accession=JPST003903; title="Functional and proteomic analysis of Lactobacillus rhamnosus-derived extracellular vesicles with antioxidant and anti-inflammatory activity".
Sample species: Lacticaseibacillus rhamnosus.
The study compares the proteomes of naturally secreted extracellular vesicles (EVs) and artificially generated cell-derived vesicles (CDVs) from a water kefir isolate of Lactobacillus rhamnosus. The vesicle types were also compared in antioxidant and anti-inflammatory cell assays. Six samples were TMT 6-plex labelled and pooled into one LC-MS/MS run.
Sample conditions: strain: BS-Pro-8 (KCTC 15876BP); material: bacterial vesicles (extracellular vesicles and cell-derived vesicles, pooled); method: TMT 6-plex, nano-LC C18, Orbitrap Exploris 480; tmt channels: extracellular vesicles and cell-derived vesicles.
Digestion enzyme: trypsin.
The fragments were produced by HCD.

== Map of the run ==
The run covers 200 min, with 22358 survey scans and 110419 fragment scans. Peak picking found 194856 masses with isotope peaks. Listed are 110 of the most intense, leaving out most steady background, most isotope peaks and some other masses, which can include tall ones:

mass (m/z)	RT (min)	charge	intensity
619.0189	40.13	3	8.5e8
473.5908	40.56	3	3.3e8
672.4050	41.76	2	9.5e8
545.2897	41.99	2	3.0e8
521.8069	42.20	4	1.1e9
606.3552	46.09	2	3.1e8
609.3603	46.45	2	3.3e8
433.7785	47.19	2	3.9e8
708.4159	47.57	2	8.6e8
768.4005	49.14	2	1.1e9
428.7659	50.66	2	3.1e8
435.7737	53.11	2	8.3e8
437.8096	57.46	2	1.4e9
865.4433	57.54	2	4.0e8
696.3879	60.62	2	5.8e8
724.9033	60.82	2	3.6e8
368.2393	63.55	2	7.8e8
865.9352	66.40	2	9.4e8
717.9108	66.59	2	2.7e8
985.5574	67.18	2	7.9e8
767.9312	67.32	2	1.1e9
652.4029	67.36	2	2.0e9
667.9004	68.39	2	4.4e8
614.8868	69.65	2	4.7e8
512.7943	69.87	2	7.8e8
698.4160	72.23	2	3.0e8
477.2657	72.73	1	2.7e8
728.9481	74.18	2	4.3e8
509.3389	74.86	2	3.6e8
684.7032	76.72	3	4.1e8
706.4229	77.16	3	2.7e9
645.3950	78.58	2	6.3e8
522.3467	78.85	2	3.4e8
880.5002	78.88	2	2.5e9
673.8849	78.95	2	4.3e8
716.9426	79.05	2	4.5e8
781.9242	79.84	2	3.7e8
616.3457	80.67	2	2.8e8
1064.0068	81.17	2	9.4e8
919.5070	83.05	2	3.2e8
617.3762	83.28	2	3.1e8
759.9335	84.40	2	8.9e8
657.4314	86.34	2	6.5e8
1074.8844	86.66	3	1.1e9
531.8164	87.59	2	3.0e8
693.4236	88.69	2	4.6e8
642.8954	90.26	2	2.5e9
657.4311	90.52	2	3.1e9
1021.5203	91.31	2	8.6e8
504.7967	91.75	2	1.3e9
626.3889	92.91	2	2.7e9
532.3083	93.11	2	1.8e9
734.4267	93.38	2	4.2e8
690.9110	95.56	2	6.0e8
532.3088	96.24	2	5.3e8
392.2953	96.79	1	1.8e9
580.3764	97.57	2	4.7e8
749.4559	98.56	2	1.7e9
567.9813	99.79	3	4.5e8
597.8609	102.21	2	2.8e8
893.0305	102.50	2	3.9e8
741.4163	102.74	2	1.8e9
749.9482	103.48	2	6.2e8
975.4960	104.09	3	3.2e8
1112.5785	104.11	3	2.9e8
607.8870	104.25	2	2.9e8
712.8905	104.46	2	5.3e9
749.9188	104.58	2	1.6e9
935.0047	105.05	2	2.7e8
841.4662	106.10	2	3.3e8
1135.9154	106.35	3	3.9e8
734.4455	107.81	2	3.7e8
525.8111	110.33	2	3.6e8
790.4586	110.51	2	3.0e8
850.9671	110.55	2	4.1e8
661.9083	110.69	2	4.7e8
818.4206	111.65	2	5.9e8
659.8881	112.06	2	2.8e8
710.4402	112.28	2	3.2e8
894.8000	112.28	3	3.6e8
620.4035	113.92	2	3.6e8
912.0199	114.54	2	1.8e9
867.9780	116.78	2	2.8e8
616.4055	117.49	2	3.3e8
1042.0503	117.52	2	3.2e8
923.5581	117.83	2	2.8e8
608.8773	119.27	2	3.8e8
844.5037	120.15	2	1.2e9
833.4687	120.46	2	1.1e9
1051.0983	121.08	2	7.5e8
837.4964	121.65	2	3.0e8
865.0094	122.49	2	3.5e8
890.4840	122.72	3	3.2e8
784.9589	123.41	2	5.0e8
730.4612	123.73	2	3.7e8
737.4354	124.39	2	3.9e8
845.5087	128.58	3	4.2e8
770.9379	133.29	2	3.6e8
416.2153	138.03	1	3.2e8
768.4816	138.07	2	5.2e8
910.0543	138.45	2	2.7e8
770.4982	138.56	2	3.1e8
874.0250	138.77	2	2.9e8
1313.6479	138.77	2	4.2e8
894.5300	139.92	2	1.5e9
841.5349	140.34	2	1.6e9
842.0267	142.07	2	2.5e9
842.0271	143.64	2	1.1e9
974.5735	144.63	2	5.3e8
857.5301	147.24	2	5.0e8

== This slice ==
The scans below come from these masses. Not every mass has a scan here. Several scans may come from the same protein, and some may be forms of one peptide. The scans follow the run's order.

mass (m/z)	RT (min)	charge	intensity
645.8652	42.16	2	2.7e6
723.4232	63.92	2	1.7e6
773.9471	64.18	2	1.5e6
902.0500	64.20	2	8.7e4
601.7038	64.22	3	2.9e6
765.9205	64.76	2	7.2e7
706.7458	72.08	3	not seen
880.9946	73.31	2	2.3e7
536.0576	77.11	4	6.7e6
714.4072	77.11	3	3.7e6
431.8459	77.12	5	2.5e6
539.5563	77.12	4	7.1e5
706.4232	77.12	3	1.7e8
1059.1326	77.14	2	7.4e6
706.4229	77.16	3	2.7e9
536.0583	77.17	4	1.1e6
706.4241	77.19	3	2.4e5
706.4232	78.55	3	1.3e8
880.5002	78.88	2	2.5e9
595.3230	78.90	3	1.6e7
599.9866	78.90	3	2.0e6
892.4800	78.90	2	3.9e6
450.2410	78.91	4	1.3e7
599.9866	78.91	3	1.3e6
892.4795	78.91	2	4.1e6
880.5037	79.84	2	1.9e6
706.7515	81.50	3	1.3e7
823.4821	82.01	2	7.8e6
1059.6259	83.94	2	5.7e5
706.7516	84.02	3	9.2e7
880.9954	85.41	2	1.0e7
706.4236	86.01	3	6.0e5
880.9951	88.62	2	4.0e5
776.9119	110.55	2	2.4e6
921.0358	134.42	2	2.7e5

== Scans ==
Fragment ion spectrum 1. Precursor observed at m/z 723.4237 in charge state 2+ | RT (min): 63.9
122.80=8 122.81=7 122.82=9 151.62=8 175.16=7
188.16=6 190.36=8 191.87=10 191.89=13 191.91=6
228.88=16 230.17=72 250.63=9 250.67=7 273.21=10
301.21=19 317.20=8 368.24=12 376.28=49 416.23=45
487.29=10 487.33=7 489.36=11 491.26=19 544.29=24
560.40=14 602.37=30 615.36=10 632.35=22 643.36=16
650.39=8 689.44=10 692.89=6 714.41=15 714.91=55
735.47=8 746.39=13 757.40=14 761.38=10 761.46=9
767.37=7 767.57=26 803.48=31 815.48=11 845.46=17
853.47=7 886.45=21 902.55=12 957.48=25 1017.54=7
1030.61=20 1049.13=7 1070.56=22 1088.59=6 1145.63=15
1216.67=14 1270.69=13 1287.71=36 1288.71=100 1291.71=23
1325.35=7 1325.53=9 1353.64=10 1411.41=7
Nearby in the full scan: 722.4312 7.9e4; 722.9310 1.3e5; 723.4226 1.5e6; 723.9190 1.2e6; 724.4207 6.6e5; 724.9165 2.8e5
Explained peaks: {"y1 +K[TMT6plex]": 376.28, "y2 +I": 489.36, "y3 +A": 560.40, "y4 +E": 689.44, "y5 +N": 803.48, "y6 +V": 902.55, "y7 +Q": 1030.61, "y8 +D": 1145.63, "b1 +[TMT6plex]-A": 301.21, "b2 +D": 416.23, "b3 +Q": 544.29, "b4 +V": 643.36, "b5 +N": 757.40, "b6 +E": 886.45, "b7 +A": 957.48, "b8 +I": 1070.56, "a1": 273.21, "a4": 615.36, "prec-18^2+": 714.41, "prec-17^2+": 714.91, "cleaved tag": 230.17}
Peptide matches:
- [TMT6plex]-ADQVNEAIK[TMT6plex], 99%
Protein: Glyceraldehyde-3-phosphate dehydrogenase (gap, A0A0E3CRJ7)

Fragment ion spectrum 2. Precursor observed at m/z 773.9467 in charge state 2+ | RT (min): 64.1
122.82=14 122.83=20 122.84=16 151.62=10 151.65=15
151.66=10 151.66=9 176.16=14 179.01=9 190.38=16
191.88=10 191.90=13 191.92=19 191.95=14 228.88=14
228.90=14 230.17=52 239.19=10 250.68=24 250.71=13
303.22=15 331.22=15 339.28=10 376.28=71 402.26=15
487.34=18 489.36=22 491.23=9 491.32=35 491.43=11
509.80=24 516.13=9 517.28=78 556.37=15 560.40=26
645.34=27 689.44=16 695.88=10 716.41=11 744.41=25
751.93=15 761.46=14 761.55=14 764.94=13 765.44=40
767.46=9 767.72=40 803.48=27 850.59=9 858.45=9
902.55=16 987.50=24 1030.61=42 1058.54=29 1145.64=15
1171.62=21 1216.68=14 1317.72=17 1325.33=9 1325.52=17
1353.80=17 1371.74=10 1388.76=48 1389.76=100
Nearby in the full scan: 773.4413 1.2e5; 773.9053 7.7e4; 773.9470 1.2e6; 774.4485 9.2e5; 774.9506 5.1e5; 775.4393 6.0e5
Against scan 1, this peptide measures about 101.05 Da heavier. Recurring here: scan 1's y1, y2, y3, y4, y5, y6, y7 and y8. Moved by the same mass: that scan's b1 to 402.26 (b2 here), b2 to 517.28 (b3 here), b3 to 645.34 (b4 here), b4 to 744.41 (b5 here), b5 to 858.45 (b6 here).
Explained peaks: {"y1 +K[TMT6plex]": 376.28, "y2 +I": 489.36, "y3 +A": 560.40, "y4 +E": 689.44, "y5 +N": 803.48, "y6 +V": 902.55, "y7 +Q": 1030.61, "y8 +D": 1145.64, "y9 +A": 1216.68, "b1 +[TMT6plex]-T": 331.22, "b2 +A": 402.26, "b3 +D": 517.28, "b4 +Q": 645.34, "b5 +V": 744.41, "b6 +N": 858.45, "b7 +E": 987.50, "b8 +A": 1058.54, "b9 +I": 1171.62, "a1": 303.22, "a5": 716.41, "prec-18^2+": 764.94, "prec-17^2+": 765.44, "cleaved tag": 230.17}
Peptide matches:
- [TMT6plex]-TADQVNEAIK[TMT6plex], 99%
Protein: Glyceraldehyde-3-phosphate dehydrogenase (gap, A0A0E3CRJ7)

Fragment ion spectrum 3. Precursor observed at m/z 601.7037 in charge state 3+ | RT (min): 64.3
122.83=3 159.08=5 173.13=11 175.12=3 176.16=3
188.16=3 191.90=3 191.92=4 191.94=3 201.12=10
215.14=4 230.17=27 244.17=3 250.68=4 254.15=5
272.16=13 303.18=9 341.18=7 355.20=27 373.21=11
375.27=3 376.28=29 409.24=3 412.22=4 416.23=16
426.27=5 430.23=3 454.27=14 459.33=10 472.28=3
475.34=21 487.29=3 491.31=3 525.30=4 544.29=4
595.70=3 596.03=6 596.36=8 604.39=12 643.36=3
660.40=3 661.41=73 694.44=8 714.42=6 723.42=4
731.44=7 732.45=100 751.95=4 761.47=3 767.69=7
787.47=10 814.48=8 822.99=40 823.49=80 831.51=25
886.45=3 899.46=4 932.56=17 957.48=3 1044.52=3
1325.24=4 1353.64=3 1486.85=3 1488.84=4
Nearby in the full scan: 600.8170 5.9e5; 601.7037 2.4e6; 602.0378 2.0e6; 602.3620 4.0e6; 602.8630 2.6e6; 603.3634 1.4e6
Compared with scan 1, the neutral mass is about 357.26 Da heavier. Shared peaks include that scan's b2, b3, b4, b6, b7 and y1.
Explained peaks: {"y1 +K[TMT6plex]": 376.28, "y4^2+ +AIK[TMT6plex]": 459.33, "y8^2+": 694.44, "y9^2+ +D": 751.95, "b2 +[TMT6plex]-AD": 416.23, "b3 +Q": 544.29, "b4 +V": 643.36, "b6 +NE": 886.45, "b7 +A": 957.48, "b9^2+ +IK[TMT6plex]": 714.42, "prec-18^3+": 595.70, "prec-17^3+": 596.03, "cleaved tag": 230.17, "prec-17^3+ iso1": 596.36}
Peptide matches:
- [TMT6plex]-ADQVNEAIK[TMT6plex]K[TMT6plex], 90%
Protein: Glyceraldehyde-3-phosphate dehydrogenase (gap, A0A0E3CRJ7)

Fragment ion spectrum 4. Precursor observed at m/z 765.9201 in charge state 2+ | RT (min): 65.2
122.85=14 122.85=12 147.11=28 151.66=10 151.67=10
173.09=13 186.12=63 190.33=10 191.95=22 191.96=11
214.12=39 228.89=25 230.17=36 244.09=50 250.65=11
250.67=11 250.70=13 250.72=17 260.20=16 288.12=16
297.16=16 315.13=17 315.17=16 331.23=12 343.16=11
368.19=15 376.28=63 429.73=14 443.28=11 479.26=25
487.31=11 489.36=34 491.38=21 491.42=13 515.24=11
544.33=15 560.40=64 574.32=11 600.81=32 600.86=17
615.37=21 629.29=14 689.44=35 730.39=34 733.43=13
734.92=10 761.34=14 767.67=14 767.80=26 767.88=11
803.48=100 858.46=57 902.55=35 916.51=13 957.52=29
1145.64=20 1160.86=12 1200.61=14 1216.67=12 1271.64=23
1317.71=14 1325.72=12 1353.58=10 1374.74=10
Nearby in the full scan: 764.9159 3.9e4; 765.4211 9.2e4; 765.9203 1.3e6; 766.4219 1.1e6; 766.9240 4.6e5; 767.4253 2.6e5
Compared with scan 2, this peptide measures about 16.05 Da lighter. Shared peaks include scan 2's y1, y2, y3, y4, y5, y6, y8 and y9. Moved by the same mass: that scan's b1 to 315.17 (b3 here), b4 to 629.29 (b6 here).
Explained peaks: {"y1 +K[TMT6plex]": 376.28, "y2 +I": 489.36, "y3 +A": 560.40, "y4 +E": 689.44, "y5 +N": 803.48, "y6 +V": 902.55, "y8 +DQ": 1145.64, "y9 +A": 1216.67, "y10 +T": 1317.71, "b2 +NV": 214.12, "b3 +T": 315.17, "b6 +ADQ": 629.29, "b3-18": 297.16, "b4-18": 368.19, "a2": 186.12, "TAD internal": 288.12, "ADQ internal": 315.13, "DQV internal": 343.16, "cleaved tag": 230.17}
Peptide matches:
- NVTADQVNEAIK[TMT6plex], 99%
Protein: Glyceraldehyde-3-phosphate dehydrogenase (gap, A0A0E3CRJ7)

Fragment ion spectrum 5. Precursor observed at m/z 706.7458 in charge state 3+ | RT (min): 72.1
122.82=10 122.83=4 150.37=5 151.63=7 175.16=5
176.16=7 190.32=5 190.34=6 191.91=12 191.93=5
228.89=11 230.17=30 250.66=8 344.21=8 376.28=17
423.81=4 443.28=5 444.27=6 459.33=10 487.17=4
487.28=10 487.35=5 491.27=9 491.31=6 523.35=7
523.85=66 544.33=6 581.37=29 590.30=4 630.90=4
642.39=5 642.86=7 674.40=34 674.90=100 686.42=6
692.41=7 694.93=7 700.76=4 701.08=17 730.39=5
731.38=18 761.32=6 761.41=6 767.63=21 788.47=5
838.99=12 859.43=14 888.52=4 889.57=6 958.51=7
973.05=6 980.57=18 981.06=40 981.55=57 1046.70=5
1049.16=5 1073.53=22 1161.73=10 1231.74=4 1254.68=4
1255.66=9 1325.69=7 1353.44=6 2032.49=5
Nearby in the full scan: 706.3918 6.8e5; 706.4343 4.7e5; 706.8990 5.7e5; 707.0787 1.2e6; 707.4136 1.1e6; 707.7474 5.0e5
Explained peaks: {"y1 +K[TMT6plex]": 376.28, "y3^2+ +IK[TMT6plex]": 423.81, "y4^2+ +A": 459.33, "y5 +E": 1046.70, "y5^2+": 523.85, "y6 +N[Deamidated]": 1161.73, "y6^2+": 581.37, "y7^2+ +V": 630.90, "y8^2+ +Q": 694.93, "b1 +[TMT6plex]-N": 344.21, "b2 +V": 443.28, "b3 +T": 544.33, "b5 +AD": 730.39, "y8-17^2+": 686.42, "cleaved tag": 230.17}
Peptide matches:
- [TMT6plex]-NVTADQVN[Deamidated]EAIK[TMT6plex]K[TMT6plex], 80%
- [TMT6plex]-NVTADQ[Deamidated]VNEAIK[TMT6plex]K[TMT6plex], 10%
These differ only in where the modification sits.
Protein: Glyceraldehyde-3-phosphate dehydrogenase (gap, A0A0E3CRJ7)

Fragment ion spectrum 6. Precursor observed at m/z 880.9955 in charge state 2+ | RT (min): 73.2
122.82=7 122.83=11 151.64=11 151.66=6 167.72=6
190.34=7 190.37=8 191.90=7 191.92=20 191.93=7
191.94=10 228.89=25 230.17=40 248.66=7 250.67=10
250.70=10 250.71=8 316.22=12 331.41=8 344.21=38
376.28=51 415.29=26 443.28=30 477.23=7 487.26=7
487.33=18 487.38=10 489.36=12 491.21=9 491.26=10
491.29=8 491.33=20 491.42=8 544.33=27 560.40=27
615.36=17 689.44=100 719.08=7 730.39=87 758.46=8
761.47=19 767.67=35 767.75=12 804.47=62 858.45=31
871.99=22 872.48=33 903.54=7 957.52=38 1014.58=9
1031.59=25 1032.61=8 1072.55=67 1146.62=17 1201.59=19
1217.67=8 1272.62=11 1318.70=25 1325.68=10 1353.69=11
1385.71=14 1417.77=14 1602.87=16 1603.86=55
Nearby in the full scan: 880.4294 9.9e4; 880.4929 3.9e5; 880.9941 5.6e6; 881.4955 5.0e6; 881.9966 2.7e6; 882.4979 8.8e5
Compared with scan 4, this peptide measures about 230.15 Da heavier. The peaks in common include scan 4's y1, y2, y3 and y4.
Explained peaks: {"y1 +K[TMT6plex]": 376.28, "y2 +I": 489.36, "y3 +A": 560.40, "y4 +E": 689.44, "y5 +N[Deamidated]": 804.47, "y6 +V": 903.54, "y7 +Q": 1031.59, "y8 +D": 1146.62, "y9 +A": 1217.67, "y10 +T": 1318.70, "y11 +V": 1417.77, "b1 +[TMT6plex]-N": 344.21, "b2 +V": 443.28, "b3 +T": 544.33, "b4 +A": 615.36, "b5 +D": 730.39, "b6 +Q": 858.45, "b7 +V": 957.52, "b8 +N[Deamidated]": 1072.55, "b9 +E": 1201.59, "b10 +A": 1272.62, "b11 +I": 1385.71, "y7-17": 1014.58, "a1": 316.22, "a2": 415.29, "prec-18^2+": 871.99, "prec-17^2+": 872.48, "cleaved tag": 230.17}
Peptide matches:
- [TMT6plex]-NVTADQVN[Deamidated]EAIK[TMT6plex], 99%
Protein: Glyceraldehyde-3-phosphate dehydrogenase (gap, A0A0E3CRJ7)

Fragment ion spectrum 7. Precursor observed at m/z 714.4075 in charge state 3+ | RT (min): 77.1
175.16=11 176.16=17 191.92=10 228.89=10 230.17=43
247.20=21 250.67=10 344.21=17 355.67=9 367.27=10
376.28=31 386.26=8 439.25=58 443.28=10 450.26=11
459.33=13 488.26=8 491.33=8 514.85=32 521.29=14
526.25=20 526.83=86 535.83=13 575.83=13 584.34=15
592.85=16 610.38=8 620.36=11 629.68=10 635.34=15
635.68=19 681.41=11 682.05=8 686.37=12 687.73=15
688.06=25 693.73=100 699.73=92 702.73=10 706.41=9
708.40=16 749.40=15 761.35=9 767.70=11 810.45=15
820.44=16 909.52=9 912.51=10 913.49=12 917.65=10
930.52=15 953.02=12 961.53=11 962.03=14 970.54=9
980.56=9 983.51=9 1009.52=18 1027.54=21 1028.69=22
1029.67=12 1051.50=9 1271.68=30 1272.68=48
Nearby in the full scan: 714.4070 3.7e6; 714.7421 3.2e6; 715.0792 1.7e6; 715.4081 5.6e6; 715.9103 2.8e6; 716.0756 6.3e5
Relative to scan 6, this peptide measures about 380.22 Da heavier. Shared peaks include that scan's b1, b2 and y1.
Explained peaks: {"y1 +K[TMT6plex]": 376.28, "y2^2+ +K[TMT6plex]": 367.27, "y4 +AI": 917.65, "y4^2+": 459.33, "y5^2+ +E[Cation:Al]": 535.83, "y6^2+ +N": 592.85, "y8^2+ +QV": 706.41, "b1 +[TMT6plex]-N": 344.21, "b2 +V": 443.28, "y5-18^2+": 526.83, "y6-17^2+": 584.34, "prec-18^3+": 708.40, "cleaved tag": 230.17}
Peptide matches:
- [TMT6plex]-NVTADQVNEAIK[TMT6plex]K[TMT6plex] + an aluminium ion in place of three protons (+23.958 Da) (site open), 90%
Protein: Glyceraldehyde-3-phosphate dehydrogenase (gap, A0A0E3CRJ7)

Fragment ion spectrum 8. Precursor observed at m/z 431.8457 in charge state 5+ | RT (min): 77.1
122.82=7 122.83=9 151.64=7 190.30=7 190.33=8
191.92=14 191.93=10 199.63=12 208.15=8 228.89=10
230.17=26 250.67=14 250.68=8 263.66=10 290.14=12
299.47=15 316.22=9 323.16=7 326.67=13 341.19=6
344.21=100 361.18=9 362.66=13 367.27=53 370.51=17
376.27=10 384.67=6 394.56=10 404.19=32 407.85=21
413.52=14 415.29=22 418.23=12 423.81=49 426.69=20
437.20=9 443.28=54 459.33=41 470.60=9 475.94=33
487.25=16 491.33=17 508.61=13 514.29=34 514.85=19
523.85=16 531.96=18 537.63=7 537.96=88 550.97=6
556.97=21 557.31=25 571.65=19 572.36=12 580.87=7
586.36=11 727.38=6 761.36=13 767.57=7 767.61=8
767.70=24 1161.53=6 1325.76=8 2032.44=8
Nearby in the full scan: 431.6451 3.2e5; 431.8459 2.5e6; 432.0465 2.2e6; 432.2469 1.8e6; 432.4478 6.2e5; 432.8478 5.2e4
Against scan 7, the neutral mass is about 13.99 Da heavier. The peaks in common include scan 7's b1, b2, y1, y2^2+ and y4^2+.
Explained peaks: {"y1 +K[TMT6plex]": 376.27, "y2^2+ +K[TMT6plex]": 367.27, "y3^2+ +I": 423.81, "y4^2+ +A": 459.33, "y5^2+ +E": 523.85, "y6^2+ +N": 580.87, "y9^3+ +D[Cation:Ca]QV": 514.29, "y10^3+ +A": 537.96, "y11^3+ +T": 571.65, "b1 +[TMT6plex]-N": 344.21, "b2 +V": 443.28, "y5-18^2+": 514.85, "y6-17^2+": 572.36, "a1": 316.22, "a2": 415.29, "cleaved tag": 230.17}
Peptide matches:
- [TMT6plex]-NVTADQVNEAIK[TMT6plex]K[TMT6plex] and a calcium ion in place of two protons (+37.947 Da), position not fixed by the fragments, 90%
Protein: Glyceraldehyde-3-phosphate dehydrogenase (gap, A0A0E3CRJ7)

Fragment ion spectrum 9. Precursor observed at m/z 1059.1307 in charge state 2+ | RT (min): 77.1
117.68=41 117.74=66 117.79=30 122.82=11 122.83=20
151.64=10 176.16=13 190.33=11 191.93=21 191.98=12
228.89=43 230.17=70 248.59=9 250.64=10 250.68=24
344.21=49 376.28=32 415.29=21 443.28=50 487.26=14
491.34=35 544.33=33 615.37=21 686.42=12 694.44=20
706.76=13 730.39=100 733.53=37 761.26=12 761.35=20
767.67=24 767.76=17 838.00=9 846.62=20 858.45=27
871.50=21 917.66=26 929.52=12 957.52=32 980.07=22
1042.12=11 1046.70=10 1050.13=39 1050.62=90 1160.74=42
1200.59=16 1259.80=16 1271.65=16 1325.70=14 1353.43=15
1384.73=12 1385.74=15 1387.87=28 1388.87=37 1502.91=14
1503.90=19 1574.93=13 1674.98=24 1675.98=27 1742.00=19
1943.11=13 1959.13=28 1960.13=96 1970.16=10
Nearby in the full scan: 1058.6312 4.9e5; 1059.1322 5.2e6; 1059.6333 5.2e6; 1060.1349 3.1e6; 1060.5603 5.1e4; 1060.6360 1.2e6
Against scan 7, this peptide measures about 23.95 Da lighter. Recurring here: that scan's b1, b2, y1 and y4. Moved by the same mass, divided by the ion's charge: scan 7's y8^2+ to 694.44.
Explained peaks: {"y1 +K[TMT6plex]": 376.28, "y2 +K[TMT6plex]": 733.53, "y3 +I": 846.62, "y4 +A": 917.66, "y5 +E": 1046.70, "y6 +N": 1160.74, "y7 +V": 1259.80, "y8 +Q": 1387.87, "y8^2+": 694.44, "y9 +D": 1502.91, "y11 +TA": 1674.98, "y11^2+": 838.00, "b1 +[TMT6plex]-N": 344.21, "b2 +V": 443.28, "b3 +T": 544.33, "b4 +A": 615.37, "b5 +D": 730.39, "b6 +Q": 858.45, "b7 +V": 957.52, "b9 +NE": 1200.59, "b10 +A": 1271.65, "b11 +I": 1384.73, "b12 +K[TMT6plex]": 1742.00, "b12^2+": 871.50, "a2": 415.29, "a7": 929.52, "prec-18^2+": 1050.13, "prec-17^2+": 1050.62, "cleaved tag": 230.17, "b11 iso1": 1385.74, "y8 iso1": 1388.87, "y9 iso1": 1503.90, "y11 iso1": 1675.98}
Peptide matches:
- [TMT6plex]-NVTADQVNEAIK[TMT6plex]K[TMT6plex], 99%
Protein: Glyceraldehyde-3-phosphate dehydrogenase (gap, A0A0E3CRJ7)

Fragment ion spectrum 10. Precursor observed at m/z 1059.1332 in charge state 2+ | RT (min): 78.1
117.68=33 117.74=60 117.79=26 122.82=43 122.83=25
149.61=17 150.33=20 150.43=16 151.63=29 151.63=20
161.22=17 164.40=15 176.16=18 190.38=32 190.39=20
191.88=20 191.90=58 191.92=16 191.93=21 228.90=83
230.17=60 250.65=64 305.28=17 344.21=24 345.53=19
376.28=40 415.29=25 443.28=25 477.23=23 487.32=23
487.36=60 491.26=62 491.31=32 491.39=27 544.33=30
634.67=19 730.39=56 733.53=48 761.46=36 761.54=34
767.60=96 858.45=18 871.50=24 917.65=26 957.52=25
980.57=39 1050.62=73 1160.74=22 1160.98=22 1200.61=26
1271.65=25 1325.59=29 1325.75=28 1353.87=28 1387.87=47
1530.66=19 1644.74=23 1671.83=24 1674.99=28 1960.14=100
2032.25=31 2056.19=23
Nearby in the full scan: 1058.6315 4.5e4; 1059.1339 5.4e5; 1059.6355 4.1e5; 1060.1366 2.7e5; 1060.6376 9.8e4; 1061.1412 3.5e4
The same precursor as scan 9. Recurring here: that scan's b10, b12^2+, y1, y2, y4, y6, y8 and y11.
Explained peaks: {"y1 +K[TMT6plex]": 376.28, "y2 +K[TMT6plex]": 733.53, "y4 +AI": 917.65, "y6 +NE": 1160.74, "y8 +QV": 1387.87, "y11 +TAD": 1674.99, "b1 +[TMT6plex]-N": 344.21, "b2 +V": 443.28, "b3 +T": 544.33, "b5 +AD": 730.39, "b6 +Q": 858.45, "b7 +V": 957.52, "b9 +NE": 1200.61, "b10 +A": 1271.65, "b12^2+ +IK[TMT6plex]": 871.50, "a2": 415.29, "prec-17^2+": 1050.62, "cleaved tag": 230.17}
Peptide matches:
- [TMT6plex]-NVTADQVNEAIK[TMT6plex]K[TMT6plex], 99%
Protein: Glyceraldehyde-3-phosphate dehydrogenase (gap, A0A0E3CRJ7)

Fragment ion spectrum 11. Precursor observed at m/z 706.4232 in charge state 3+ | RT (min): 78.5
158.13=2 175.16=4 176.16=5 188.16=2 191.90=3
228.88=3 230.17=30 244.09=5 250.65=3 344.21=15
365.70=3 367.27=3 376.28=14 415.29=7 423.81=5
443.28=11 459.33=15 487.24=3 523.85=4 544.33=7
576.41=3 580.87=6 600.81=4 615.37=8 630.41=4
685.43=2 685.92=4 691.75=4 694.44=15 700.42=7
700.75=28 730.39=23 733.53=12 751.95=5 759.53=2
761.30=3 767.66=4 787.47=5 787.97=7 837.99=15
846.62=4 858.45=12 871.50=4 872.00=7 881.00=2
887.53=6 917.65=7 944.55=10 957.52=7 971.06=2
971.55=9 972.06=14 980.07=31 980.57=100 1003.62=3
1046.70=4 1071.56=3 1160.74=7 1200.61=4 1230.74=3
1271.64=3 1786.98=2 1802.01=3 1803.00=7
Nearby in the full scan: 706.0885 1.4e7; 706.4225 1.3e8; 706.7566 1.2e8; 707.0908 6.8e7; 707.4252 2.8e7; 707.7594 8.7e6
The same neutral mass as scan 9, at another charge. Shared peaks include scan 9's y1, y2, y3, y4, y5, y6, y8^2+ and y11^2+.
Explained peaks: {"y1 +K[TMT6plex]": 376.28, "y2 +K[TMT6plex]": 733.53, "y2^2+": 367.27, "y3 +I": 846.62, "y3^2+": 423.81, "y4 +A": 917.65, "y4^2+": 459.33, "y5 +E": 1046.70, "y5^2+": 523.85, "y6 +N": 1160.74, "y6^2+": 580.87, "y7^2+ +V": 630.41, "y8^2+ +Q": 694.44, "y9^2+ +D": 751.95, "y10^2+ +A": 787.47, "y11^2+ +T": 837.99, "y12^2+ +V": 887.53, "b1 +[TMT6plex]-N": 344.21, "b2 +V": 443.28, "b3 +T": 544.33, "b4 +A": 615.37, "b5 +D": 730.39, "b6 +Q": 858.45, "b7 +V": 957.52, "b8 +N": 1071.56, "b9 +E": 1200.61, "b10 +A": 1271.64, "b12^2+ +IK[TMT6plex]": 871.50, "y8-18^2+": 685.43, "y8-17^2+": 685.92, "a2": 415.29, "prec-18^3+": 700.42, "prec-17^3+": 700.75, "DQ internal": 244.09, "cleaved tag": 230.17, "y10^2+ iso1": 787.97, "b12^2+ iso1": 872.00}
Peptide matches:
- [TMT6plex]-NVTADQVNEAIK[TMT6plex]K[TMT6plex], 99%
Protein: Glyceraldehyde-3-phosphate dehydrogenase (gap, A0A0E3CRJ7)

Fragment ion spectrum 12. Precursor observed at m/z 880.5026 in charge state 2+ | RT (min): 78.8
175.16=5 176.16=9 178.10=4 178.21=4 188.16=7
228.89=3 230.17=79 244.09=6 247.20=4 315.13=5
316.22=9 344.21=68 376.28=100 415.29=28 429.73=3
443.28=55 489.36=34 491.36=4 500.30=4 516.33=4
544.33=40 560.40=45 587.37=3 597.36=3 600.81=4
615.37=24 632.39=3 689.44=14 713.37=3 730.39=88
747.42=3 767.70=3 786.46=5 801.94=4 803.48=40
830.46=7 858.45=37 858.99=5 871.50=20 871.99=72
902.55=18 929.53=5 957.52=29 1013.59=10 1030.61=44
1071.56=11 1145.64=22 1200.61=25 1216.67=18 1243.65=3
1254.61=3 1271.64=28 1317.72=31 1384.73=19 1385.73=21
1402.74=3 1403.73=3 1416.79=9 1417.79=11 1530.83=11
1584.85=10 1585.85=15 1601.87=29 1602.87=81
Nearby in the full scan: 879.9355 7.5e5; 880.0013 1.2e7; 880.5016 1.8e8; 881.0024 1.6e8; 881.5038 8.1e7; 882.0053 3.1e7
Compared with scan 4, this peptide measures about 229.16 Da heavier. Recurring here: scan 4's y2, y3, y4, y5, y6, y8, y9 and y10. Shifted by that mass: scan 4's b2 to 443.28, b3 to 544.33, b6 to 858.45.
Explained peaks: {"y1 +K[TMT6plex]": 376.28, "y2 +I": 489.36, "y3 +A": 560.40, "y4 +E": 689.44, "y5 +N": 803.48, "y6 +V": 902.55, "y7 +Q": 1030.61, "y8 +D": 1145.64, "y9 +A": 1216.67, "y10 +T": 1317.72, "y11 +V": 1416.79, "b1 +[TMT6plex]-N": 344.21, "b2 +V": 443.28, "b3 +T": 544.33, "b4 +A": 615.37, "b5 +D": 730.39, "b6 +Q": 858.45, "b7 +V": 957.52, "b8 +N": 1071.56, "b9 +E": 1200.61, "b10 +A": 1271.64, "b11 +I": 1384.73, "y5-17": 786.46, "y7-17": 1013.59, "b4-18": 597.36, "b5-17": 713.37, "b10-17": 1254.61, "a1": 316.22, "a2": 415.29, "a3": 516.33, "a4": 587.37, "a6": 830.46, "a7": 929.53, "a10": 1243.65, "prec-18^2+": 871.50, "prec-17^2+": 871.99, "DQ internal": 244.09, "ADQ internal": 315.13, "cleaved tag": 230.17, "b11 iso1": 1385.73, "y11 iso1": 1417.79}
Peptide matches:
- [TMT6plex]-NVTADQVNEAIK[TMT6plex], 99%
Protein: Glyceraldehyde-3-phosphate dehydrogenase (gap, A0A0E3CRJ7)

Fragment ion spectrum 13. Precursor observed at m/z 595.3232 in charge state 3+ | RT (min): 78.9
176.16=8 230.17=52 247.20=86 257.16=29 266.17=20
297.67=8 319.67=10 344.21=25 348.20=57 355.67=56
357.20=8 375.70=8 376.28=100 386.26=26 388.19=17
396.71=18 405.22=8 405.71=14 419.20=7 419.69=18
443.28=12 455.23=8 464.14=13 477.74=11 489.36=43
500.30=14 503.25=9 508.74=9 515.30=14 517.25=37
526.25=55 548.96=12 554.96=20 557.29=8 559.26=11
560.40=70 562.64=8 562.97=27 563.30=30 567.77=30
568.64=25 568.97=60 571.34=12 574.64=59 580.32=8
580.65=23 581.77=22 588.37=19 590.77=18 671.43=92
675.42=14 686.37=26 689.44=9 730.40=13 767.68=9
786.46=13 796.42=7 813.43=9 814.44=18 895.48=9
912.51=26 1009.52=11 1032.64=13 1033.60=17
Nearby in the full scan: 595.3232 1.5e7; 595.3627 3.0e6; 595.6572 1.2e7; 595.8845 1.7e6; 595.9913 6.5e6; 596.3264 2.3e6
Against scan 12, the neutral mass is about 23.96 Da heavier. The peaks in common include that scan's b1, b2, b5, y1, y2 and y3.
Explained peaks: {"y1 +K[TMT6plex]": 376.28, "y2 +I": 489.36, "y3 +A": 560.40, "y4^2+ +E[Cation:Al]": 357.20, "b1 +[TMT6plex]-N": 344.21, "b2 +V": 443.28, "b5 +TAD": 730.40, "y4-18^2+": 348.20, "y5-18^2+": 405.22, "y5-17^2+": 405.71, "cleaved tag": 230.17}
Peptide matches:
- [TMT6plex]-NVTADQVNEAIK[TMT6plex] and an aluminium ion in place of three protons (+23.958 Da), position not fixed by the fragments, 90%
Protein: Glyceraldehyde-3-phosphate dehydrogenase (gap, A0A0E3CRJ7)

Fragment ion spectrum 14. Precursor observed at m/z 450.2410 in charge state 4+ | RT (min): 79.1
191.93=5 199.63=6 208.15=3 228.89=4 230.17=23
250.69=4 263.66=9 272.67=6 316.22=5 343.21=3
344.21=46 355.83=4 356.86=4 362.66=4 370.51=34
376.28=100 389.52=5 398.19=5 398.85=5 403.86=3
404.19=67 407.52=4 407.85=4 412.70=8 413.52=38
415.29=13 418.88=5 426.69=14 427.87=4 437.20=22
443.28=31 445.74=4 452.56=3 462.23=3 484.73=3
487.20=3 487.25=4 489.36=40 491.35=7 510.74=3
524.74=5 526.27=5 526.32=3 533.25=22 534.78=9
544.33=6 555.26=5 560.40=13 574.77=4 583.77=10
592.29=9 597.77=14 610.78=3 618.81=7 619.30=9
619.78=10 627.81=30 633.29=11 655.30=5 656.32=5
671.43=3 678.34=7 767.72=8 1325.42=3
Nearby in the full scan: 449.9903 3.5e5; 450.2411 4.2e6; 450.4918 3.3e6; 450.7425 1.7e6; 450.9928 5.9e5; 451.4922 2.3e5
Compared with scan 12, the neutral mass is about 37.94 Da heavier. Shared peaks include that scan's b1, b2, b3, y1, y2 and y3.
Explained peaks: {"y1 +K[TMT6plex]": 376.28, "y2 +I": 489.36, "y3 +A": 560.40, "y7^2+": 534.78, "y8^2+ +D": 592.29, "y9^2+ +A": 627.81, "y10^2+ +T": 678.34, "b1 +[TMT6plex]-N": 344.21, "b2 +V": 443.28, "b3 +T": 544.33, "y5-17^2+": 412.70, "y7-17^2+": 526.27, "y9-18^2+": 618.81, "y9-17^2+": 619.30, "b3-18": 526.32, "a1": 316.22, "a2": 415.29, "prec-18^4+": 445.74, "cleaved tag": 230.17}
Peptide matches:
- [TMT6plex]-NVTADQVNEAIK[TMT6plex] with a calcium ion in place of two protons (+37.947 Da); the site is not settled, 90%
Protein: Glyceraldehyde-3-phosphate dehydrogenase (gap, A0A0E3CRJ7)

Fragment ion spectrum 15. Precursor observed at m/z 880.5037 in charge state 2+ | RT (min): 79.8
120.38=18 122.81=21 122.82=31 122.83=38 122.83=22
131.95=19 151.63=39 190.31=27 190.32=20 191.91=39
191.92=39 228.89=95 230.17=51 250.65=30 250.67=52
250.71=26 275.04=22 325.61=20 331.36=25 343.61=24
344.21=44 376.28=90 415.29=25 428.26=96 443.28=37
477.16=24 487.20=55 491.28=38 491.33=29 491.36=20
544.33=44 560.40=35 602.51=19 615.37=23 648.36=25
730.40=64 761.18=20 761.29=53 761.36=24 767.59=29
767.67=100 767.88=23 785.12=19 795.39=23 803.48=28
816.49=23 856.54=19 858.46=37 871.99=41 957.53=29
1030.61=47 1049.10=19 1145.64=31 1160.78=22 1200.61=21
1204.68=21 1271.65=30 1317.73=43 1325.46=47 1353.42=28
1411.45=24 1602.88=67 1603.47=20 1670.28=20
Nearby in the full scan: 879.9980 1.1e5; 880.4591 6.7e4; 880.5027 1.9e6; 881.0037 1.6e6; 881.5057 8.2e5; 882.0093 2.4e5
Same precursor as scan 12. The peaks in common include that scan's b9, b10, y1, y3, y5, y7, y8 and y10.
Explained peaks: {"y1 +K[TMT6plex]": 376.28, "y3 +AI": 560.40, "y5 +NE": 803.48, "y7 +QV": 1030.61, "y8 +D": 1145.64, "y10 +TA": 1317.73, "b1 +[TMT6plex]-N": 344.21, "b2 +V": 443.28, "b3 +T": 544.33, "b4 +A": 615.37, "b5 +D": 730.40, "b6 +Q": 858.46, "b7 +V": 957.53, "b9 +NE": 1200.61, "b10 +A": 1271.65, "a2": 415.29, "prec-17^2+": 871.99, "cleaved tag": 230.17}
Peptide matches:
- [TMT6plex]-NVTADQVNEAIK[TMT6plex], 99%
Protein: Glyceraldehyde-3-phosphate dehydrogenase (gap, A0A0E3CRJ7)

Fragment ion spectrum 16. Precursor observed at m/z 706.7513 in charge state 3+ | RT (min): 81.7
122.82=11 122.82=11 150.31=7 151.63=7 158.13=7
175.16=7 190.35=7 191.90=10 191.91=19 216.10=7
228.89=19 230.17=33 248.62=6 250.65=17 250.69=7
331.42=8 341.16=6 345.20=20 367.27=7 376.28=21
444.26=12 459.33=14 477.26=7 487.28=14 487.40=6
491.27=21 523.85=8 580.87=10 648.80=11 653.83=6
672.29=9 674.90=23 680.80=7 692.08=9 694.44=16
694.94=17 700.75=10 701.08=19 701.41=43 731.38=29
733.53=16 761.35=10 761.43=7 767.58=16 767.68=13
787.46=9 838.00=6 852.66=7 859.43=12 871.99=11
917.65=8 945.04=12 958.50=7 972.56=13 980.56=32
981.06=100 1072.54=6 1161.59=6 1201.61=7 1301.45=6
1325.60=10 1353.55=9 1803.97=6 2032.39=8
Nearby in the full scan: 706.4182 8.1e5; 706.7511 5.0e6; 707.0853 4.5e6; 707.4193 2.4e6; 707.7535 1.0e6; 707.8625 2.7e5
Compared with scan 10, this peptide measures about 0.98 Da heavier. Recurring here: scan 10's y1, y2 and y4. Shifted by that mass: that scan's b1 to 345.20, b2 to 444.26, b5 to 731.38, b6 to 859.43, b7 to 958.50.
Explained peaks: {"y1 +K[TMT6plex]": 376.28, "y2 +K[TMT6plex]": 733.53, "y2^2+": 367.27, "y4 +AI": 917.65, "y4^2+": 459.33, "y5^2+ +E": 523.85, "y6^2+ +N": 580.87, "y8^2+ +QV": 694.44, "y10^2+ +AD": 787.46, "y11^2+ +T": 838.00, "b1 +[TMT6plex]-N[Deamidated]": 345.20, "b2 +V": 444.26, "b5 +TAD": 731.38, "b6 +Q": 859.43, "b7 +V": 958.50, "b8 +N": 1072.54, "b9 +E": 1201.61, "b12^2+ +AIK[TMT6plex]": 871.99, "prec-18^3+": 700.75, "prec-17^3+": 701.08, "cleaved tag": 230.17, "y8^2+ iso1": 694.94, "prec-17^3+ iso1": 701.41}
Peptide matches:
- [TMT6plex]-N[Deamidated]VTADQVNEAIK[TMT6plex]K[TMT6plex], 99%
Protein: Glyceraldehyde-3-phosphate dehydrogenase (gap, A0A0E3CRJ7)

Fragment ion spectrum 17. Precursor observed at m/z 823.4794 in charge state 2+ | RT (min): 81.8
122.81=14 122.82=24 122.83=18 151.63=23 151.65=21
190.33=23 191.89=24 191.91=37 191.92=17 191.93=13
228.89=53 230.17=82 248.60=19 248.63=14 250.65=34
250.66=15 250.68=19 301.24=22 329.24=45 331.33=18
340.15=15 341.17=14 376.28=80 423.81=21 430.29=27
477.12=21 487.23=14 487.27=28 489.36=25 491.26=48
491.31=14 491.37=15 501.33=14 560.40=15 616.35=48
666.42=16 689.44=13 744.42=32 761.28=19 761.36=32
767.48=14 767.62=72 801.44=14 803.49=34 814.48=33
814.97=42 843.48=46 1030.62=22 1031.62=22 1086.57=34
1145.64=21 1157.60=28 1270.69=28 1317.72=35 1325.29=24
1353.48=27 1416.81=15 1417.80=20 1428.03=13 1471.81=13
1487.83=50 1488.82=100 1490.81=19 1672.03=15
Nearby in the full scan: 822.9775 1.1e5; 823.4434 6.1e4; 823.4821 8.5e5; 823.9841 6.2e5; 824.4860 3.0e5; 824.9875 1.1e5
Against scan 2, this peptide measures about 99.07 Da heavier. Recurring here: that scan's y1, y2, y3, y4, y5, y7 and y8. Moved by the same mass: that scan's b1 to 430.29 (b2 here), b2 to 501.33 (b3 here), b3 to 616.35 (b4 here), b4 to 744.42 (b5 here), b5 to 843.48 (b6 here).
Explained peaks: {"y1 +K[TMT6plex]": 376.28, "y2 +I": 489.36, "y3 +A": 560.40, "y4 +E": 689.44, "y5 +N": 803.49, "y7 +QV": 1030.62, "y8 +D": 1145.64, "y10 +TA": 1317.72, "b1 +[TMT6plex]-V": 329.24, "b2 +T": 430.29, "b3 +A": 501.33, "b4 +D": 616.35, "b5 +Q": 744.42, "b6 +V": 843.48, "b8 +NE": 1086.57, "b9 +A": 1157.60, "b10 +I": 1270.69, "a1": 301.24, "prec-18^2+": 814.48, "prec-17^2+": 814.97, "cleaved tag": 230.17, "y7 iso1": 1031.62}
Peptide matches:
- [TMT6plex]-VTADQVNEAIK[TMT6plex], 99%
Protein: Glyceraldehyde-3-phosphate dehydrogenase (gap, A0A0E3CRJ7)

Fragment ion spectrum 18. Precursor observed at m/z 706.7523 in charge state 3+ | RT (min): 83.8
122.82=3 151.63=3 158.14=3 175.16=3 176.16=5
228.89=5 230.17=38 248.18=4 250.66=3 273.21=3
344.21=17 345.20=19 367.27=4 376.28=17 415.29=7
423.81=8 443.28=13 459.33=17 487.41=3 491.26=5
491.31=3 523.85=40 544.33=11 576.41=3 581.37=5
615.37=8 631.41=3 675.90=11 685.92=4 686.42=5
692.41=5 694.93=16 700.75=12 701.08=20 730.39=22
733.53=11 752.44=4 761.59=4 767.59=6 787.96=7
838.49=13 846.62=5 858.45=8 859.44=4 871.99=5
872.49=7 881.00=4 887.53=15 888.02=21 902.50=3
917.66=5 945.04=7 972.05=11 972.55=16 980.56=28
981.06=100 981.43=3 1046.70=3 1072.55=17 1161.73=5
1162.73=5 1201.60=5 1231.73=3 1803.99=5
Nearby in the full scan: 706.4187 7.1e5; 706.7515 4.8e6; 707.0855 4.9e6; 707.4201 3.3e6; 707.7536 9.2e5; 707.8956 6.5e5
Same precursor as scan 16, but 2 min later. A modification may sit on another residue here, which would move the fragments between the two sites. The peaks in common include that scan's b9, b12^2+, y1, y2, y2^2+, y4, y4^2+ and y5^2+.
Explained peaks: {"y1 +K[TMT6plex]": 376.28, "y2 +K[TMT6plex]": 733.53, "y2^2+": 367.27, "y3 +I": 846.62, "y3^2+": 423.81, "y4 +A": 917.66, "y4^2+": 459.33, "y5 +E": 1046.70, "y5^2+": 523.85, "y6 +N[Deamidated]": 1161.73, "y6^2+": 581.37, "y8^2+ +QV": 694.93, "y9^2+ +D": 752.44, "y10^2+ +A": 787.96, "y11^2+ +T": 838.49, "y12^2+ +V": 888.02, "b1 +[TMT6plex]-N": 344.21, "b2 +V": 443.28, "b3 +T": 544.33, "b4 +A": 615.37, "b5 +D": 730.39, "b6 +Q": 858.45, "b8 +VN[Deamidated]": 1072.55, "b9 +E": 1201.60, "b12^2+ +AIK[TMT6plex]": 871.99, "y8-18^2+": 685.92, "y8-17^2+": 686.42, "a2": 415.29, "prec-18^3+": 700.75, "prec-17^3+": 701.08, "cleaved tag": 230.17, "b12^2+ iso1": 872.49, "y6 iso1": 1162.73}
Peptide matches:
- [TMT6plex]-NVTADQVN[Deamidated]EAIK[TMT6plex]K[TMT6plex], 99%
Protein: Glyceraldehyde-3-phosphate dehydrogenase (gap, A0A0E3CRJ7)

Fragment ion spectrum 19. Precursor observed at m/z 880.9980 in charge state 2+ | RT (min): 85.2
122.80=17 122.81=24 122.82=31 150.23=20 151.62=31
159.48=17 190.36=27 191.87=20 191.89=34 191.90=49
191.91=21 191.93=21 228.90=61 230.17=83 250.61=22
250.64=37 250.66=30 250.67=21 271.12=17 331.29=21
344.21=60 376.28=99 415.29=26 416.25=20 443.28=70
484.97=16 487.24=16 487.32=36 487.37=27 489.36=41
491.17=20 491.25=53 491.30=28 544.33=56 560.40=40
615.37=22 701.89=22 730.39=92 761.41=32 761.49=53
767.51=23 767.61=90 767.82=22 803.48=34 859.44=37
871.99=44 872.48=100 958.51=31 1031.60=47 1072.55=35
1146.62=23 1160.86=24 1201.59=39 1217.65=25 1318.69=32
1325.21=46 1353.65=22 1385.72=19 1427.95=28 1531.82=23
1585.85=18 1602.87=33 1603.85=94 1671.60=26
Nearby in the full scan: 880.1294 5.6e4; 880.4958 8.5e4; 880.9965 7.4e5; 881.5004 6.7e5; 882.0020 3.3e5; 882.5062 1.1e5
The same precursor as scan 6, but 12 min later. A modification may sit on another residue here, which would move the fragments between the two sites. The peaks in common include that scan's b9, b11, y1, y2, y3, y7, y8 and y9.
Explained peaks: {"y1 +K[TMT6plex]": 376.28, "y2 +I": 489.36, "y3 +A": 560.40, "y5 +NE": 803.48, "y7 +Q[Deamidated]V": 1031.60, "y8 +D": 1146.62, "y9 +A": 1217.65, "b1 +[TMT6plex]-N": 344.21, "b2 +V": 443.28, "b3 +T": 544.33, "b4 +A": 615.37, "b5 +D": 730.39, "b6 +Q[Deamidated]": 859.44, "b7 +V": 958.51, "b8 +N": 1072.55, "b9 +E": 1201.59, "b11 +AI": 1385.72, "a2": 415.29, "prec-18^2+": 871.99, "prec-17^2+": 872.48, "cleaved tag": 230.17}
Peptide matches:
- [TMT6plex]-NVTADQ[Deamidated]VNEAIK[TMT6plex], 99%
Protein: Glyceraldehyde-3-phosphate dehydrogenase (gap, A0A0E3CRJ7)

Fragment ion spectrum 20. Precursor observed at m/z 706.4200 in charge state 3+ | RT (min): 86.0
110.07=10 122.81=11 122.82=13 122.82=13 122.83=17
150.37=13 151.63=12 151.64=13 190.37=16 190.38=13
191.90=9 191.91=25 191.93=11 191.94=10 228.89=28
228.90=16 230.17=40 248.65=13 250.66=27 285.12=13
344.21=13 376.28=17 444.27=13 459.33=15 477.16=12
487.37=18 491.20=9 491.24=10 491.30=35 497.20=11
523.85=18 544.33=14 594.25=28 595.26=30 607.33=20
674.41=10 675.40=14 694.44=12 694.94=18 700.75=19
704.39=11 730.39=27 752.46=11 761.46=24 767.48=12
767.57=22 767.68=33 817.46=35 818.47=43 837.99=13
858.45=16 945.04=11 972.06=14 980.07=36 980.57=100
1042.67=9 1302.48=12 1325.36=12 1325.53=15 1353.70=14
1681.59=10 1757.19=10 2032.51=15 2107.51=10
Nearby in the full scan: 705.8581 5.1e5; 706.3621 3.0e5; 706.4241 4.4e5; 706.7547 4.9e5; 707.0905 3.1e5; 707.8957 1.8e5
Same neutral mass as scan 9, in a different charge state, but 9 min later. Recurring here: that scan's b1, b3, b5, b6, y1, y8^2+ and y11^2+.
Explained peaks: {"y1 +K[TMT6plex]": 376.28, "y4^2+ +AIK[TMT6plex]": 459.33, "y5^2+ +E": 523.85, "y8^2+ +QVN": 694.44, "y11^2+ +TAD": 837.99, "b1 +[TMT6plex]-N": 344.21, "b3 +VT": 544.33, "b5 +AD": 730.39, "b6 +Q": 858.45, "prec-17^3+": 700.75, "cleaved tag": 230.17, "y8^2+ iso1": 694.94}
Peptide matches:
- [TMT6plex]-NVTADQVNEAIK[TMT6plex]K[TMT6plex], 90%
Protein: Glyceraldehyde-3-phosphate dehydrogenase (gap, A0A0E3CRJ7)

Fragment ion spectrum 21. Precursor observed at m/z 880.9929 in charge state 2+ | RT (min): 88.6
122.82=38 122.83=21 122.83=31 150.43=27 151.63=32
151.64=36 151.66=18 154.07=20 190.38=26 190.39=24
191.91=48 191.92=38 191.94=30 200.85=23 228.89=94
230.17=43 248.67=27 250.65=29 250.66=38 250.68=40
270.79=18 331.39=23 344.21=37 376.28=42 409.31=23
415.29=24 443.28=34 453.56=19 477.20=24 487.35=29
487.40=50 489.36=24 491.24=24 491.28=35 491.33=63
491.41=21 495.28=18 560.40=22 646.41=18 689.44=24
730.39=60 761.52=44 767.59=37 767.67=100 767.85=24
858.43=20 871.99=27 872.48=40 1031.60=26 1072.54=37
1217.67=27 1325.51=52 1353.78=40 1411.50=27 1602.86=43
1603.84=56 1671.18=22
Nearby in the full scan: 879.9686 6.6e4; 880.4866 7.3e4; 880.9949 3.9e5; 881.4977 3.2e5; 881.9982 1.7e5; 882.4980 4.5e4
The same precursor as scan 6, but 15 min later. Recurring here: that scan's b5, b8, y1, y2, y3, y4, y7 and y9.
Explained peaks: {"y1 +K[TMT6plex]": 376.28, "y2 +I": 489.36, "y3 +A": 560.40, "y4 +E": 689.44, "y7 +QVN[Deamidated]": 1031.60, "y9 +AD": 1217.67, "b1 +[TMT6plex]-N": 344.21, "b2 +V": 443.28, "b5 +TAD": 730.39, "b8 +QVN[Deamidated]": 1072.54, "a2": 415.29, "prec-18^2+": 871.99, "prec-17^2+": 872.48, "cleaved tag": 230.17}
Peptide matches:
- [TMT6plex]-NVTADQVN[Deamidated]EAIK[TMT6plex], 95%
Protein: Glyceraldehyde-3-phosphate dehydrogenase (gap, A0A0E3CRJ7)

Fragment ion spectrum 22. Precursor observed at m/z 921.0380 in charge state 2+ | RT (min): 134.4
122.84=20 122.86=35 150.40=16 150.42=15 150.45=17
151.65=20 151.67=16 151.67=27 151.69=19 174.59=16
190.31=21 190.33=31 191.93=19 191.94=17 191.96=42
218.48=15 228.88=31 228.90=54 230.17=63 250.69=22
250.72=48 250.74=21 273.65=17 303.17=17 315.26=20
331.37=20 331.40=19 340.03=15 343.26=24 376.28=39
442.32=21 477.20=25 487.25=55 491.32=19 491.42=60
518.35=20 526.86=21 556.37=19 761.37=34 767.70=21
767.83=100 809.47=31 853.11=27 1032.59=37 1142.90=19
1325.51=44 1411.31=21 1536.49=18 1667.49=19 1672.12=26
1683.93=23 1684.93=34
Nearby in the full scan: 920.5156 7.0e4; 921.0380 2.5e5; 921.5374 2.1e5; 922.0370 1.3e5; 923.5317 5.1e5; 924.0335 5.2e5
Explained peaks: {"y1 +K[TMT6plex]": 376.28, "y3 +AA": 518.35, "y6 +GAY": 809.47, "b1 +[TMT6plex]-I": 343.26, "b2 +V": 442.32, "b3 +N": 556.37, "b7": 1032.59, "a1": 315.26, "cleaved tag": 230.17}
Peptide matches:
- [TMT6plex]-IVNFTLDGAYAAK[TMT6plex], 65%
Protein: YitT family protein (BWR10_06655, A0A2A5L9H7), if the peptide is right

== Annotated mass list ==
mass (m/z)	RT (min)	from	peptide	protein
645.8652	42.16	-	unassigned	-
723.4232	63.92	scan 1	[TMT6plex]-ADQVNEAIK[TMT6plex]	gap
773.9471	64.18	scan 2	[TMT6plex]-TADQVNEAIK[TMT6plex]	gap
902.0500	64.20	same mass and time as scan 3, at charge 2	[TMT6plex]-ADQVNEAIK[TMT6plex]K[TMT6plex]	gap
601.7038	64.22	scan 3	[TMT6plex]-ADQVNEAIK[TMT6plex]K[TMT6plex]	gap
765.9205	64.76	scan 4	NVTADQVNEAIK[TMT6plex]	gap
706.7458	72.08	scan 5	[TMT6plex]-NVTADQVN[Deamidated]EAIK[TMT6plex]K[TMT6plex] (site uncertain)	gap
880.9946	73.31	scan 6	[TMT6plex]-NVTADQVN[Deamidated]EAIK[TMT6plex]	gap
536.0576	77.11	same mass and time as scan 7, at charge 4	[TMT6plex]-NVTADQVNEAIK[TMT6plex]K[TMT6plex] and an aluminium ion in place of three protons (+23.958 Da), position not fixed by the fragments	gap
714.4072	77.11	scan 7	[TMT6plex]-NVTADQVNEAIK[TMT6plex]K[TMT6plex] with an aluminium ion in place of three protons (+23.958 Da) (unlocalised)	gap
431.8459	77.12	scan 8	[TMT6plex]-NVTADQVNEAIK[TMT6plex]K[TMT6plex] plus a calcium ion in place of two protons (+37.947 Da), site not determined	gap
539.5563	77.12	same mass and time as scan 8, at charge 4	[TMT6plex]-NVTADQVNEAIK[TMT6plex]K[TMT6plex] with a calcium ion in place of two protons (+37.947 Da) (unlocalised)	gap
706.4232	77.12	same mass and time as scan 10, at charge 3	[TMT6plex]-NVTADQVNEAIK[TMT6plex]K[TMT6plex]	gap
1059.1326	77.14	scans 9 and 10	[TMT6plex]-NVTADQVNEAIK[TMT6plex]K[TMT6plex]	gap
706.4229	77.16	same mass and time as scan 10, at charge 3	[TMT6plex]-NVTADQVNEAIK[TMT6plex]K[TMT6plex]	gap
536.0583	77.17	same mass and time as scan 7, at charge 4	[TMT6plex]-NVTADQVNEAIK[TMT6plex]K[TMT6plex] with an aluminium ion in place of three protons (+23.958 Da) (unlocalised)	gap
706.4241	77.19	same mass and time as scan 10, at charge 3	[TMT6plex]-NVTADQVNEAIK[TMT6plex]K[TMT6plex]	gap
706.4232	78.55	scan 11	[TMT6plex]-NVTADQVNEAIK[TMT6plex]K[TMT6plex]	gap
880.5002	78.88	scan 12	[TMT6plex]-NVTADQVNEAIK[TMT6plex]	gap
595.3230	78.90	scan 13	[TMT6plex]-NVTADQVNEAIK[TMT6plex], carrying an aluminium ion in place of three protons (+23.958 Da) at an undetermined site	gap
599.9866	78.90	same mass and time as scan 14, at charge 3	[TMT6plex]-NVTADQVNEAIK[TMT6plex] plus a calcium ion in place of two protons (+37.947 Da), site not determined	gap
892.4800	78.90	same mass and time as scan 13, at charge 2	[TMT6plex]-NVTADQVNEAIK[TMT6plex], carrying an aluminium ion in place of three protons (+23.958 Da) at an undetermined site	gap
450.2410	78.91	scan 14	[TMT6plex]-NVTADQVNEAIK[TMT6plex] with a calcium ion in place of two protons (+37.947 Da) (unlocalised)	gap
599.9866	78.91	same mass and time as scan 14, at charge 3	[TMT6plex]-NVTADQVNEAIK[TMT6plex] with a calcium ion in place of two protons (+37.947 Da) (unlocalised)	gap
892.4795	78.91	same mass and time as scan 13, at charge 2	[TMT6plex]-NVTADQVNEAIK[TMT6plex] and an aluminium ion in place of three protons (+23.958 Da), position not fixed by the fragments	gap
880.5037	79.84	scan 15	[TMT6plex]-NVTADQVNEAIK[TMT6plex]	gap
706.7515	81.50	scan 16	[TMT6plex]-N[Deamidated]VTADQVNEAIK[TMT6plex]K[TMT6plex]	gap
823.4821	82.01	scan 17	[TMT6plex]-VTADQVNEAIK[TMT6plex]	gap
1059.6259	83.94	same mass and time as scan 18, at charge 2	[TMT6plex]-NVTADQVN[Deamidated]EAIK[TMT6plex]K[TMT6plex]	gap
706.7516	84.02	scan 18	[TMT6plex]-NVTADQVN[Deamidated]EAIK[TMT6plex]K[TMT6plex]	gap
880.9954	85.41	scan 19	[TMT6plex]-NVTADQ[Deamidated]VNEAIK[TMT6plex]	gap
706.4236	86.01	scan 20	[TMT6plex]-NVTADQVNEAIK[TMT6plex]K[TMT6plex]	gap
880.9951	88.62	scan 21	[TMT6plex]-NVTADQVN[Deamidated]EAIK[TMT6plex]	gap
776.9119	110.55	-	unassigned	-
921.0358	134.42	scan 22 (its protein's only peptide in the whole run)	[TMT6plex]-IVNFTLDGAYAAK[TMT6plex] (uncertain)	YitT family protein (A0A2A5L9H7), if the peptide is right (rests on one peptide)

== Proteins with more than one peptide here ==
- Scans 1, 2, 3, 4, 5, 6, 7, 8, 9, 10, 11, 12, 13, 14, 15, 16, 17, 18, 19, 20 and 21: 6 peptides of Glyceraldehyde-3-phosphate dehydrogenase (gap, A0A0E3CRJ7). These scans cover residues 257-269 of its 340 residues.